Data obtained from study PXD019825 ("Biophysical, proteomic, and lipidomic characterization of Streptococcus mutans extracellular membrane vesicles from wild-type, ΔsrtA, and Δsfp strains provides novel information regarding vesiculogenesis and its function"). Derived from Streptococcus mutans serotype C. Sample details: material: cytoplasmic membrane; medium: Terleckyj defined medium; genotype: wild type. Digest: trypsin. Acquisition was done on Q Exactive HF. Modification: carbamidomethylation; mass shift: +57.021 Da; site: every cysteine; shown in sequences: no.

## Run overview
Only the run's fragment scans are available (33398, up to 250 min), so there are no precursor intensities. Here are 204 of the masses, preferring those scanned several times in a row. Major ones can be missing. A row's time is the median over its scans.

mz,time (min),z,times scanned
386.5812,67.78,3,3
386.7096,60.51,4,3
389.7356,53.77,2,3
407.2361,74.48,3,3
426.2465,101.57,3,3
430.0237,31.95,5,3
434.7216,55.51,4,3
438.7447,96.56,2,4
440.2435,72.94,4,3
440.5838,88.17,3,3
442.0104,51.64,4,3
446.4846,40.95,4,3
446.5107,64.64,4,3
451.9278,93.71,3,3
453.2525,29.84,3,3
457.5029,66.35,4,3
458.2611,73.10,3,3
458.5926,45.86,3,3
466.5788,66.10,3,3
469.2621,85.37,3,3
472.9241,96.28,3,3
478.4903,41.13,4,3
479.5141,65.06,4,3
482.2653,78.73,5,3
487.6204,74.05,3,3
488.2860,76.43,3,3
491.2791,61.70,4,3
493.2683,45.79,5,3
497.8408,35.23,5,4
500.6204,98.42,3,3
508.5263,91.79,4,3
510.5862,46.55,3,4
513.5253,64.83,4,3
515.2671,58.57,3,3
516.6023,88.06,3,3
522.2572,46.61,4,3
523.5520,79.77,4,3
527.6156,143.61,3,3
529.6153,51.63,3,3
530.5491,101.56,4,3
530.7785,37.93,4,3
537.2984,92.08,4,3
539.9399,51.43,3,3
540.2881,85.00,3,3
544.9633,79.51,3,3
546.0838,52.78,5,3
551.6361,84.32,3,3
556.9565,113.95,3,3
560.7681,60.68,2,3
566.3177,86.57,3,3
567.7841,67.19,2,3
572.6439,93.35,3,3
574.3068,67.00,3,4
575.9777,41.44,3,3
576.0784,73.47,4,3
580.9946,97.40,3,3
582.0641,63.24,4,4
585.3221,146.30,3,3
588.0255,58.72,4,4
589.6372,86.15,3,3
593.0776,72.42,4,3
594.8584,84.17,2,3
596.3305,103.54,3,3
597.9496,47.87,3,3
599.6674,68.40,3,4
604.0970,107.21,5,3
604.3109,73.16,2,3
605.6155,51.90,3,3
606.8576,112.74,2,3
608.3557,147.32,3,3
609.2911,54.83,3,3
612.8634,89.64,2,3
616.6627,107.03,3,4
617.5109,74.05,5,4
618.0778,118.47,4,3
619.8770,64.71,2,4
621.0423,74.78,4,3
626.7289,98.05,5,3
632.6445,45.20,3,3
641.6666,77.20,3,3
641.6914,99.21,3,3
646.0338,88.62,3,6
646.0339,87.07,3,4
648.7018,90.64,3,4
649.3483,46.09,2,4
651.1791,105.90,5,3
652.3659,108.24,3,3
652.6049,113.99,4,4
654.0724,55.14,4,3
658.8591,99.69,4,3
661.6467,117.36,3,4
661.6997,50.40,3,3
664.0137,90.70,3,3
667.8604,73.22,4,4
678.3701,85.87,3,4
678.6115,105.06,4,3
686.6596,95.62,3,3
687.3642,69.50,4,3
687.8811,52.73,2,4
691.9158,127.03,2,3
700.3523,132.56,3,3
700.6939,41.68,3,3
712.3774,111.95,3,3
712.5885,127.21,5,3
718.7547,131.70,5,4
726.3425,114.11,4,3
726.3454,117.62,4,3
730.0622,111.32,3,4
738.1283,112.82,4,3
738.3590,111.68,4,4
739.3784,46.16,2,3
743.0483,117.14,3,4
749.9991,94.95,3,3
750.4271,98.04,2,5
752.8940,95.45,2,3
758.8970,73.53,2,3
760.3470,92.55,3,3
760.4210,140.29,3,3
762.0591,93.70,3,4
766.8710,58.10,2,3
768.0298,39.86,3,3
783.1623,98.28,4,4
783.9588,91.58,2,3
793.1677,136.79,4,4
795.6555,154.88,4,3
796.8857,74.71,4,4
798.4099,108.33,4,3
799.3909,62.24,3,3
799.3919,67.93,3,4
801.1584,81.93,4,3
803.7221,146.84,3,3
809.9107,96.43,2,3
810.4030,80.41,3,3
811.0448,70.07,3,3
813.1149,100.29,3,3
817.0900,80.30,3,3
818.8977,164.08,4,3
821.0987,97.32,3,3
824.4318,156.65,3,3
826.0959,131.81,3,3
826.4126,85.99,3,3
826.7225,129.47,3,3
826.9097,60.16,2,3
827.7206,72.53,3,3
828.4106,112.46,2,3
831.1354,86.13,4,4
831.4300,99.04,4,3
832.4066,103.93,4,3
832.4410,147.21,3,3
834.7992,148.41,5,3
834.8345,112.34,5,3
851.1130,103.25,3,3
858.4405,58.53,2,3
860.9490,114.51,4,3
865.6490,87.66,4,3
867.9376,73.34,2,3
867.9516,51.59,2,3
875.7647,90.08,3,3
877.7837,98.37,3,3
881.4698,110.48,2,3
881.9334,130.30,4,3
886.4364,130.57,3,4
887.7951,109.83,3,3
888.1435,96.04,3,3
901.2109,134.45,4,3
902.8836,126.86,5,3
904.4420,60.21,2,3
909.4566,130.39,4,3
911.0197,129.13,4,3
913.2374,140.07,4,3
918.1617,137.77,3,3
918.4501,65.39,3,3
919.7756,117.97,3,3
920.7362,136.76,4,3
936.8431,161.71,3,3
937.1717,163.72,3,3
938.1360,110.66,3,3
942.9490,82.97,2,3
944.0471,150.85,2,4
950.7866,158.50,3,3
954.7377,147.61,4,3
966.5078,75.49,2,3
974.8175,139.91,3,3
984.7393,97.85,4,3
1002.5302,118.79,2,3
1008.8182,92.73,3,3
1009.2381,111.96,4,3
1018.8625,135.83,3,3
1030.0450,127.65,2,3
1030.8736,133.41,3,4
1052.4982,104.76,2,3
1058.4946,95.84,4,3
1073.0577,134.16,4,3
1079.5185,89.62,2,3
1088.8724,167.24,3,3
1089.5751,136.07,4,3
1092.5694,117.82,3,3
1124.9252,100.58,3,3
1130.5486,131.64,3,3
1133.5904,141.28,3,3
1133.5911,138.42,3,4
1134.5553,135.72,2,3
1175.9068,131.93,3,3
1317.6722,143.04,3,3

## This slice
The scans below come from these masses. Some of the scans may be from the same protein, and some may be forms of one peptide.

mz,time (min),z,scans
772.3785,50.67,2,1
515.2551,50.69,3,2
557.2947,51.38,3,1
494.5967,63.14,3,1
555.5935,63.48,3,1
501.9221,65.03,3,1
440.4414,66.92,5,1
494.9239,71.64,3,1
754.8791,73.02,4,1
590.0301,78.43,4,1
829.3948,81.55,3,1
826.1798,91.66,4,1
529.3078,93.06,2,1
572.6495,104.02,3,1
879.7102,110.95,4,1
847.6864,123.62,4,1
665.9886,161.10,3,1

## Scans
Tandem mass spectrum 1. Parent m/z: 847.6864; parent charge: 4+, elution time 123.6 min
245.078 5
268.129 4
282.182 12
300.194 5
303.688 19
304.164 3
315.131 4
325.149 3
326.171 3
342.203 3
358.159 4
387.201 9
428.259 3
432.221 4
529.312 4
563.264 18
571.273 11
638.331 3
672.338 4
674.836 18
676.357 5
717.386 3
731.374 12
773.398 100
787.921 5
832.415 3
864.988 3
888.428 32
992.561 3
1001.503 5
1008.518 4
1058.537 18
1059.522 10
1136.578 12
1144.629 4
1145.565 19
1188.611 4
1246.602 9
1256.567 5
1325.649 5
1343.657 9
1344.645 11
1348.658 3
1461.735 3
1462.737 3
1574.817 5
Peptide matches:
  VSIVCALQHQPDLIILDEPTSGLDPLMQER (confidence 99%)
Source protein: ABC transporter ATP-binding protein (IGS65_002910, A0AAX1K4M4)
Interpreted peaks:
DE internal	245.078
b(3)-H2O	282.182
b(3)	300.194
y(2)	304.164
PDL internal	326.171
DLI internal	342.203
LDE internal	358.159
y(6)²⁺	387.201
y(3)	432.221
y(4)	563.264
PTSGLD internal	571.273
y(12)²⁺	672.338
b(12)²⁺	674.836
y(5)	676.357
b(13)²⁺	731.374
y(6)	773.398
b(14)²⁺	787.921
y(7)	888.428
y(8)	1001.503
b(9)	1008.518
y(9)	1058.537
b(10)	1136.578
y(10)	1145.565
y(11)	1246.602
y(12)-H2O	1325.649
y(12)	1343.657
b(12)	1348.658
b(13)	1461.735
b(13) 13C	1462.737
b(14)	1574.817

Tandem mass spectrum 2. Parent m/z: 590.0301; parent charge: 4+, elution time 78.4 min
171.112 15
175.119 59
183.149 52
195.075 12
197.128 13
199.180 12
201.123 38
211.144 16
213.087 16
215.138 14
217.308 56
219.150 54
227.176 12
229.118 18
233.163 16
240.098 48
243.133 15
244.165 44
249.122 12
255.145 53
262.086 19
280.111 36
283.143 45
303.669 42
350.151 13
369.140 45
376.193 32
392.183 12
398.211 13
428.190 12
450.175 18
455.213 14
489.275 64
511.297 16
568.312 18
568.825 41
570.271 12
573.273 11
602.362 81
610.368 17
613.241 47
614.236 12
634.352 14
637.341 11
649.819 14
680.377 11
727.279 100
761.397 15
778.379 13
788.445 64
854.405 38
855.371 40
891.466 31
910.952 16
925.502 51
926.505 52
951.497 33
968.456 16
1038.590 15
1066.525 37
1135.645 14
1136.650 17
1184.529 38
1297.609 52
Peptide matches:
  GATCFLSSHVLSEIKNYCDR (confidence 99%)
Source protein: ABC transporter ATP-binding protein (IGS65_002910, A0AAX1K4M4)
Interpreted peaks:
y(1)	175.119
y(6)²⁺	428.190
y(3)	450.175
y(4)	613.241
y(5)	727.279
y(14)²⁺	854.405
y(6)	855.371
y(15)²⁺	910.952
y(7)	968.456
y(9)	1184.529
y(10)	1297.609

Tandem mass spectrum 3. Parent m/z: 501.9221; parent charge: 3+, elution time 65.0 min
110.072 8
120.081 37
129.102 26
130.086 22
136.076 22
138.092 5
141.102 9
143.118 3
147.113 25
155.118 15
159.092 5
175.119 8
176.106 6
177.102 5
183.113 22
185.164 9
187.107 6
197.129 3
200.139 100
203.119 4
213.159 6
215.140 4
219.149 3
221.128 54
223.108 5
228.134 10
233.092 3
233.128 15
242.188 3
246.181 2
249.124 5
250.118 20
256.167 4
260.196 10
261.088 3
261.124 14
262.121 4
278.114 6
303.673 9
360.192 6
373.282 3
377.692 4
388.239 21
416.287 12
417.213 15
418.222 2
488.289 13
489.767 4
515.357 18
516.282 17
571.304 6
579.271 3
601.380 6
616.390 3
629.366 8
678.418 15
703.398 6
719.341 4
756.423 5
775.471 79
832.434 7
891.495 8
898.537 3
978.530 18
Peptide matches:
  TFNYSGSMKDLLK (confidence 99%)
Source protein: ABC transporter ATP-binding protein (IGS65_002910, A0AAX1K4M4)
Interpreted peaks:
imm(F)	120.081
y(1)-H2O	129.102
y(1)-NH3	130.086
imm(Y)	136.076
y(1)	147.113
a(2)	221.128
y(2)-H2O	242.188
b(2)	249.124
y(2)	260.196
y(3)	373.282
y(9)²⁺	489.767
y(10)²⁺	571.304
y(8)	891.495
y(9)	978.530
Another precursor seems to contribute: NLPYVGVLK [z=2] - b(2) 228.134, y(4) 416.287, y(5) 515.357, y(6) 678.418, y(7) 775.471

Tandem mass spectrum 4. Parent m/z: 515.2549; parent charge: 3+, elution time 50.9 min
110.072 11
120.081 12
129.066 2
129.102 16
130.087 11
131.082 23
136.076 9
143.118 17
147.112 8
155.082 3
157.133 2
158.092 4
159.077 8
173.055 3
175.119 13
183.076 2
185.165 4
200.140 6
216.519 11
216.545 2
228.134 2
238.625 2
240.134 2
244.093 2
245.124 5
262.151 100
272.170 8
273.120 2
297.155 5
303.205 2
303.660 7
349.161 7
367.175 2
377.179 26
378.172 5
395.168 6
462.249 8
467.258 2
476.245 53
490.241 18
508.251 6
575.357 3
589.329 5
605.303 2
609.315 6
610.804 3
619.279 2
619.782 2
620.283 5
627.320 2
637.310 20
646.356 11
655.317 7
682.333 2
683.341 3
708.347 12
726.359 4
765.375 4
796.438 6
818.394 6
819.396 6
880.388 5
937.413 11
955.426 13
Peptide matches:
  EAGHLFAGDGIVDSR (confidence 99%)
Source protein: Dienelactone hydrolase family protein (IGS65_000375, A0AAX1K3P4)
Interpreted peaks:
imm(H)	110.072
imm(F)	120.081
AG internal	129.066
y(1)-NH3	158.092
GD internal	173.055
y(1)	175.119
b(2)-H2O	183.076
y(4)²⁺	238.625
AGD internal	244.093
y(2)-NH3	245.124
y(2)	262.151
a(4)	367.175
y(3)	377.179
b(4)	395.168
y(4)	476.245
b(5)-H2O	490.241
b(5)	508.251
y(5)	589.329
a(6)	627.320
b(6)-H2O	637.310
y(6)	646.356
b(6)	655.317
b(7)-H2O	708.347
b(7)	726.359
b(8)-H2O	765.375
y(8)	818.394
y(8) 13C	819.396
b(9)-H2O	880.388
b(10)-H2O	937.413
b(10)	955.426

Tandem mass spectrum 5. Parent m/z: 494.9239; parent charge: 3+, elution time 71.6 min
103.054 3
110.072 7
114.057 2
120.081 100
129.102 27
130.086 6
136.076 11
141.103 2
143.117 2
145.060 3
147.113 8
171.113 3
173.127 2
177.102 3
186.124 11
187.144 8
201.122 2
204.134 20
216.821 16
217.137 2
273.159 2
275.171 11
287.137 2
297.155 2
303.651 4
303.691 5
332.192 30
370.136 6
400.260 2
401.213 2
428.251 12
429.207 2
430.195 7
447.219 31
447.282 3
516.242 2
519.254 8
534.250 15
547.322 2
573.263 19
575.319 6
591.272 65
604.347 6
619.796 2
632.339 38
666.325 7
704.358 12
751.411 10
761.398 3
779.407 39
Peptide matches:
  KGEIFGFLGSN(+0.98)GAGK (confidence 99%)
Source protein: ABC transporter ATP-binding protein (IGS65_002910, A0AAX1K4M4)
Interpreted peaks:
imm(F)	120.081
y(1)-H2O	129.102
y(1)-NH3	130.086
LG-CO internal	143.117
GS internal	145.060
y(1)	147.113
LG internal	171.113
b(2)	186.124
y(2)	204.134
y(3)	275.171
y(7)-H2O²⁺	287.137
b(3)-H2O	297.155
y(4)	332.192
b(4)	428.251
y(5)-NH3	430.195
y(5)	447.219
y(6)-H2O	516.242
y(11)-H2O²⁺	519.254
y(6)	534.250
a(5)	547.322
y(7)-H2O	573.263
b(5)	575.319
y(7)	591.272
a(6)	604.347
b(6)	632.339
y(8)	704.358
a(7)	751.411
b(7)-H2O	761.398
b(7)	779.407

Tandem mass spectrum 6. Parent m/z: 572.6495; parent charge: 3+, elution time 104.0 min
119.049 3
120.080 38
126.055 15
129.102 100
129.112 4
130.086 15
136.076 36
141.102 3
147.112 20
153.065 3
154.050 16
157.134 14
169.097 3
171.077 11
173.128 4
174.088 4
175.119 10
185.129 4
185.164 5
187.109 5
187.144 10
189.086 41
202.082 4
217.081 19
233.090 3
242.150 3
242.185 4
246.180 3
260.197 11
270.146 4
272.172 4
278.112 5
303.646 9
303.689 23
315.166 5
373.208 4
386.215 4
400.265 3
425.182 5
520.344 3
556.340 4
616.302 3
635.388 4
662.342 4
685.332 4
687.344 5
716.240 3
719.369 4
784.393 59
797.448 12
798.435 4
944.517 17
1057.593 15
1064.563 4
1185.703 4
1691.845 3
Peptide matches:
  SENSLKLFYNFLIK (confidence 99%)
Source protein: Dienelactone hydrolase family protein (IGS65_000375, A0AAX1K3P4)
Interpreted peaks:
imm(F)	120.080
y(1)-H2O	129.102
y(1)-NH3	130.086
imm(Y)	136.076
y(1)	147.112
y(3)²⁺	187.144
a(2)	189.086
b(2)	217.081
y(2)-H2O	242.185
y(2)	260.197
NSL internal	315.166
FYN internal	425.182
y(4)	520.344
y(6)	797.448
y(7)	944.517
y(8)	1057.593
y(9)	1185.703
Another precursor seems to contribute: ALSDKFIAAFKEDVAALGVKPATENPR [z=5] - y(1) 175.119, b(2) 185.129, y(2) 272.172, y(3) 386.215, y(5) 616.302, b(6) 662.342, y(7) 784.393

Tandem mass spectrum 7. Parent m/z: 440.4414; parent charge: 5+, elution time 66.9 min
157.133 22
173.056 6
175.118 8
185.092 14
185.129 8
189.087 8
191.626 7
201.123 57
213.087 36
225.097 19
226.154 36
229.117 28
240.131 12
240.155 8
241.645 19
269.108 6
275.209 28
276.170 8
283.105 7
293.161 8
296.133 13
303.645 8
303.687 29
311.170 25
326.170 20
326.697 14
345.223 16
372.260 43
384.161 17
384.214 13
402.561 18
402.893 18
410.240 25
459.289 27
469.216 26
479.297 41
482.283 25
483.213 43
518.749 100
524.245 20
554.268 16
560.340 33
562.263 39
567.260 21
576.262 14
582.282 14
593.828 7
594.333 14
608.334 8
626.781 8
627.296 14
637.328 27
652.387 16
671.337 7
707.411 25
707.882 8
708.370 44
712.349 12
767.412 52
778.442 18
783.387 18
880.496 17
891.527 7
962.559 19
Peptide matches: unidentified

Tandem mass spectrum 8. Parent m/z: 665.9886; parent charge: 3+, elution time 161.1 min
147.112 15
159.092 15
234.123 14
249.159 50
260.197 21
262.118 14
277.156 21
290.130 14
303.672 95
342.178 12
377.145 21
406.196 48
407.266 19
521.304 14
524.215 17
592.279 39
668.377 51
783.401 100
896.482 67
Peptide matches:
  YLEWMYDVLDFNFLK (confidence 99%)
Source protein: Acyl-[acyl-carrier-protein] thioesterase (IGS65_001560, A0AAX1K3G6)
Interpreted peaks:
y(1)	147.112
imm(W)	159.092
FN-CO internal	234.123
a(2)	249.159
y(2)	260.197
FN internal	262.118
b(2)	277.156
DFN internal	377.145
b(3)	406.196
y(3)	407.266
y(4)	521.304
DFNF internal	524.215
b(4)	592.279
y(5)	668.377
y(6)	783.401
y(7)	896.482

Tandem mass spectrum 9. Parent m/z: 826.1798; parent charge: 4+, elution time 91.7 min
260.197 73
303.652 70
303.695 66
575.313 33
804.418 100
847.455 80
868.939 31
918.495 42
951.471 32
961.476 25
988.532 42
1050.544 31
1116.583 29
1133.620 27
Peptide matches:
  LEQDGLITKHEITSNGYVNAQAITQWEKI as its M+2 isotope (confidence 55%)
Source protein: Acyl-[acyl-carrier-protein] thioesterase (IGS65_001560, A0AAX1K3G6), if the peptide is right
Interpreted peaks:
y(2)	260.197
y(4)	575.313
y(6)	804.418
b(16)²⁺	868.939
y(8)	988.532
y(9)	1116.583

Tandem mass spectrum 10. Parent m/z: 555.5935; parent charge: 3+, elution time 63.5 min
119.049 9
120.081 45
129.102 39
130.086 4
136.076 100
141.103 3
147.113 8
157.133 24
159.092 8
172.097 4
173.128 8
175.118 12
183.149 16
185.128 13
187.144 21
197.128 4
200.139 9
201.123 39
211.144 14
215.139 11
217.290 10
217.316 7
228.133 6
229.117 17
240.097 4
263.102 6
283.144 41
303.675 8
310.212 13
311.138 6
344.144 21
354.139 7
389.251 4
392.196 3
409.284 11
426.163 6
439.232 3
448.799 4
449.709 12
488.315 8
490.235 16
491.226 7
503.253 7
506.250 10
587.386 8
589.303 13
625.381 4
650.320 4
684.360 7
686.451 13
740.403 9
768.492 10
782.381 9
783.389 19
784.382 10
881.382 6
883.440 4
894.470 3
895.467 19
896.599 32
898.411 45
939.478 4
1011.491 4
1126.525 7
Peptide matches:
  YFDLDIN(+0.98)GHVNNSR (confidence 99%)
Source protein: Acyl-[acyl-carrier-protein] thioesterase (IGS65_001560, A0AAX1K3G6)
Interpreted peaks:
imm(F)	120.081
imm(Y)	136.076
y(1)	175.118
DL-CO internal	201.123
DL internal	229.117
FD internal	263.102
a(2)	283.144
b(2)	311.138
DLD internal	344.144
y(7)²⁺	392.196
b(3)	426.163
y(8)²⁺	449.709
y(4)	490.235
y(9)²⁺	506.250
y(5)	589.303
y(7)	783.389
y(8)-NH3	881.382
y(8)	898.411
y(9)	1011.491
y(10)	1126.525

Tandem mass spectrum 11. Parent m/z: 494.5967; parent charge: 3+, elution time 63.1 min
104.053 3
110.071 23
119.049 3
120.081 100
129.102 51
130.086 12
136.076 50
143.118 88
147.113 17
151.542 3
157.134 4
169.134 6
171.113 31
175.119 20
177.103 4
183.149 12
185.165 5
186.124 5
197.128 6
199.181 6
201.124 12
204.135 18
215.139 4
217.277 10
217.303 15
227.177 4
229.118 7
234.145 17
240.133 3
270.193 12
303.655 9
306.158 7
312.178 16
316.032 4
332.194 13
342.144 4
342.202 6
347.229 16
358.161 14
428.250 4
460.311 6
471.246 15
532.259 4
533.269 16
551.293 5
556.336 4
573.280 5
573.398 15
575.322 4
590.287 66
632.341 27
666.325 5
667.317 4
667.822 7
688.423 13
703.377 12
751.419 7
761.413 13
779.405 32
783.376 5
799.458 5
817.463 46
Against scan 5, this peptide measures about 0.98 Da lighter. Recurring here: that scan's b(2), b(4), b(5), b(6), b(7), y(1), y(2) and y(4). Moved by the same mass: scan 5's y(6) to 533.269, y(7) to 590.287, y(8) to 703.377.
Peptide matches:
  KGEIFGFLGSNGAGK (confidence 99%)
Source protein: ABC transporter ATP-binding protein (IGS65_002910, A0AAX1K4M4)
Interpreted peaks:
imm(F)	120.081
y(1)-H2O	129.102
y(1)-NH3	130.086
y(1)	147.113
b(2)	186.124
y(2)	204.135
y(4)	332.194
b(4)	428.250
y(6)	533.269
b(5)	575.322
y(7)	590.287
b(6)	632.341
y(8)	703.377
a(7)	751.419
b(7)	779.405

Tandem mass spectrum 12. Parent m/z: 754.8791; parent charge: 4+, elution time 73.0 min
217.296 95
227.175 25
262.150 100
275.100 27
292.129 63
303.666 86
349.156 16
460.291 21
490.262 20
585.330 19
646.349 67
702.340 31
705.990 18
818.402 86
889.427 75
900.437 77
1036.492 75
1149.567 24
Compared with scan 4, the neutral mass is about 1472.74 Da heavier. Shared peaks include that scan's y(2), y(6) and y(8).
Peptide matches:
  YQPNHTQVTIYKEAGHLFAGDGIVDSR (confidence 90%)
Source protein: Dienelactone hydrolase family protein (IGS65_000375, A0AAX1K3P4)
Interpreted peaks:
y(2)	262.150
b(2)-NH3	275.100
b(2)	292.129
y(6)	646.349
y(8)	818.402
y(9)	889.427
y(10)	1036.492
y(11)	1149.567

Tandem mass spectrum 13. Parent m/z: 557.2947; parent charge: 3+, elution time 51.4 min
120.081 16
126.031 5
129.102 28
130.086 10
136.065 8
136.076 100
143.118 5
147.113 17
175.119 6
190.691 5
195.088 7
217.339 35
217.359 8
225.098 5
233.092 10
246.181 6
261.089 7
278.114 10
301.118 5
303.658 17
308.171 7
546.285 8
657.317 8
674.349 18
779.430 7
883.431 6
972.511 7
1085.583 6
Peptide matches:
  YNIGHLANIQNDAVK (confidence 99%)
Source protein: Histidine kinase of the competence regulon, ComD (comD, Q8DS94)
Interpreted peaks:
y(1)-H2O	129.102
y(1)-NH3	130.086
imm(Y)	136.076
y(1)	147.113
GH internal	195.088
y(2)	246.181
b(2)-NH3	261.089
b(2)	278.114
IGH internal	308.171
y(5)	546.285
y(6)-NH3	657.317
y(6)	674.349
b(8)	883.431
y(9)	972.511
y(10)	1085.583

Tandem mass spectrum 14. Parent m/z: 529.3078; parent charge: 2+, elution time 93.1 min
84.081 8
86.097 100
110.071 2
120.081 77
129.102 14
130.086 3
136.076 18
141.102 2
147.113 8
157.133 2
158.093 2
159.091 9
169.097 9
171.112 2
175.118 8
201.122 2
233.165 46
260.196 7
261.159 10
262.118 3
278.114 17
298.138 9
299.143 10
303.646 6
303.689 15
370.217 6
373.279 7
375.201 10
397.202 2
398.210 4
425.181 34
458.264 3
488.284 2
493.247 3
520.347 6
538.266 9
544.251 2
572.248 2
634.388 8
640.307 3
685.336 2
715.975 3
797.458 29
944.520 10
Against scan 6, the neutral mass is about 658.33 Da lighter. The peaks in common include that scan's y(1), y(2), y(4), y(6) and y(7).
Peptide matches:
  LFYNFLIK (confidence 99%)
Source protein: Dienelactone hydrolase family protein (IGS65_000375, A0AAX1K3P4)
Interpreted peaks:
imm(K-NH3)	84.081
imm(L/I)	86.097
imm(F)	120.081
y(1)-H2O	129.102
y(1)-NH3	130.086
imm(Y)	136.076
y(1)	147.113
a(2)	233.165
y(2)	260.196
b(2)	261.159
NF internal	262.118
YN internal	278.114
y(3)	373.279
NFL internal	375.201
FYN internal	425.181
NFLI internal	488.284
y(4)	520.347
b(4)	538.266
FYNF internal	572.248
y(5)	634.388
b(5)	685.336
y(6)	797.458
y(7)	944.520

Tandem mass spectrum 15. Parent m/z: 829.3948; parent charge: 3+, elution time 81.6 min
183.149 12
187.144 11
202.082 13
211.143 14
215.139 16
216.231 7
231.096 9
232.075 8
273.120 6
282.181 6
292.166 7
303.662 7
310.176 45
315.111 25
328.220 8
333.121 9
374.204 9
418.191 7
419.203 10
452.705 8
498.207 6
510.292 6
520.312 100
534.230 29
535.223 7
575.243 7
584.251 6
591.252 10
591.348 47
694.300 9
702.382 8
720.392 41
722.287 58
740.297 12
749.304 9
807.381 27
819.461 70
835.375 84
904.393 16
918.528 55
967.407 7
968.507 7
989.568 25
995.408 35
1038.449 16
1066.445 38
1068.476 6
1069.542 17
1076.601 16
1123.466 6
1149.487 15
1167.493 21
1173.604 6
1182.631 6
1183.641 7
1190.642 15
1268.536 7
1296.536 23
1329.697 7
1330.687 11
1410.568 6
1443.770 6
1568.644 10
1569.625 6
Peptide matches: no confident match

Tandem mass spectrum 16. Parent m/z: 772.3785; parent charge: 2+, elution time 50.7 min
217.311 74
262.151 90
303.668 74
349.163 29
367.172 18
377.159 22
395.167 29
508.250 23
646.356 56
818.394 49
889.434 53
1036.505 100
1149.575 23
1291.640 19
Same neutral mass as scan 4, at another charge and at about the same time. Recurring here: scan 4's b(4), b(5), y(2), y(6) and y(8).
Peptide matches:
  EAGHLFAGDGIVDSR (confidence 90%)
Source protein: Dienelactone hydrolase family protein (IGS65_000375, A0AAX1K3P4)
Interpreted peaks:
y(2)	262.151
a(4)	367.172
b(4)-H2O	377.159
b(4)	395.167
b(5)	508.250
y(6)	646.356
y(8)	818.394
y(9)	889.434
y(10)	1036.505
y(11)	1149.575

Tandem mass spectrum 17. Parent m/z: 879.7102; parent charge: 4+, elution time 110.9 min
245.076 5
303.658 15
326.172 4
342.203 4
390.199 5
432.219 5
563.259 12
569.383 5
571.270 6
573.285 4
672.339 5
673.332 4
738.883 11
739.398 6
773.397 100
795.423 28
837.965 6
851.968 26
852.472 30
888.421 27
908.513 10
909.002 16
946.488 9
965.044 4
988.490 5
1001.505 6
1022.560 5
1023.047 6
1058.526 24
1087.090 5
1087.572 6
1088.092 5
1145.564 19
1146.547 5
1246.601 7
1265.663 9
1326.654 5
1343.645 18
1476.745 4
Against scan 1, the neutral mass is about 128.10 Da heavier. Shared peaks include that scan's y(6), y(7), y(8), y(9), y(10), y(11), y(12) and y(12)²⁺. Moved by the same mass, divided by the ion's charge: that scan's b(12) to 1476.745 (b(13) here), b(12)²⁺ to 738.883 (b(13)²⁺ here), b(13)²⁺ to 795.423 (b(14)²⁺ here), b(14)²⁺ to 851.968 (b(15)²⁺ here).
Peptide matches:
  KVSIVCALQHQPDLIILDEPTSGLDPLMQER (confidence 99%)
Source protein: ABC transporter ATP-binding protein (IGS65_002910, A0AAX1K4M4)
Interpreted peaks:
DE internal	245.076
PDL internal	326.172
DLI internal	342.203
y(3)	432.219
y(4)	563.259
PTSGLD internal	571.270
y(10)²⁺	573.285
y(12)²⁺	672.339
b(13)²⁺	738.883
y(6)	773.397
b(14)²⁺	795.423
b(15)²⁺	851.968
b(15)²⁺ 13C	852.472
y(7)	888.421
b(16)²⁺	908.513
b(17)²⁺	965.044
y(8)	1001.505
b(18)²⁺	1022.560
y(9)	1058.526
b(19)²⁺	1087.090
y(10)	1145.564
y(11)	1246.601
y(12)-NH3	1326.654
y(12)	1343.645
b(13)	1476.745

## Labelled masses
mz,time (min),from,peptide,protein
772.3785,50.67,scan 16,EAGHLFAGDGIVDSR,Dienelactone hydrolase family protein (A0AAX1K3P4)
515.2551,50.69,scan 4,EAGHLFAGDGIVDSR,Dienelactone hydrolase family protein (A0AAX1K3P4)
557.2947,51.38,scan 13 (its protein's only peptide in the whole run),YNIGHLANIQNDAVK,comD (rests on one peptide)
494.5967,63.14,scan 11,KGEIFGFLGSNGAGK,ABC transporter ATP-binding protein (A0AAX1K4M4)
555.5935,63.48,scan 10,YFDLDIN(+0.98)GHVNNSR,Acyl-[acyl-carrier-protein] thioesterase (A0AAX1K3G6)
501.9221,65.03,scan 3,TFNYSGSMKDLLK,ABC transporter ATP-binding protein (A0AAX1K4M4)
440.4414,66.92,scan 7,unassigned,-
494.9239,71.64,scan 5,KGEIFGFLGSN(+0.98)GAGK,ABC transporter ATP-binding protein (A0AAX1K4M4)
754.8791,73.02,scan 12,YQPNHTQVTIYKEAGHLFAGDGIVDSR,Dienelactone hydrolase family protein (A0AAX1K3P4)
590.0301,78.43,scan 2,GATCFLSSHVLSEIKNYCDR,ABC transporter ATP-binding protein (A0AAX1K4M4)
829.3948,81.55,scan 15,unassigned,-
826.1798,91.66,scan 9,LEQDGLITKHEITSNGYVNAQAITQWEKI as its M+2 isotope (uncertain),"Acyl-[acyl-carrier-protein] thioesterase (A0AAX1K3G6), if the peptide is right"
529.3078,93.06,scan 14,LFYNFLIK,Dienelactone hydrolase family protein (A0AAX1K3P4)
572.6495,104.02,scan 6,SENSLKLFYNFLIK,Dienelactone hydrolase family protein (A0AAX1K3P4)
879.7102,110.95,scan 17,KVSIVCALQHQPDLIILDEPTSGLDPLMQER,ABC transporter ATP-binding protein (A0AAX1K4M4)
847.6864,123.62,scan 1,VSIVCALQHQPDLIILDEPTSGLDPLMQER,ABC transporter ATP-binding protein (A0AAX1K4M4)
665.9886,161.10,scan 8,YLEWMYDVLDFNFLK,Acyl-[acyl-carrier-protein] thioesterase (A0AAX1K3G6)

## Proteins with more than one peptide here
- Scans 1, 2, 3, 5, 11 and 17: 5 peptides of ABC transporter ATP-binding protein (IGS65_002910, A0AAX1K4M4). These scans cover residues 34-48, 142-172, 184-203 and 239-251 of its 286 residues.
- Scans 4, 6, 12, 14 and 16: 4 peptides of Dienelactone hydrolase family protein (IGS65_000375, A0AAX1K3P4). These scans cover residues 211-224 and 280-306 of its 339 residues.
- Scans 8 and 10: 2 peptides of Acyl-[acyl-carrier-protein] thioesterase (IGS65_001560, A0AAX1K3G6). These scans cover residues 161-189 of its 242 residues. Scan 9 may belong here too.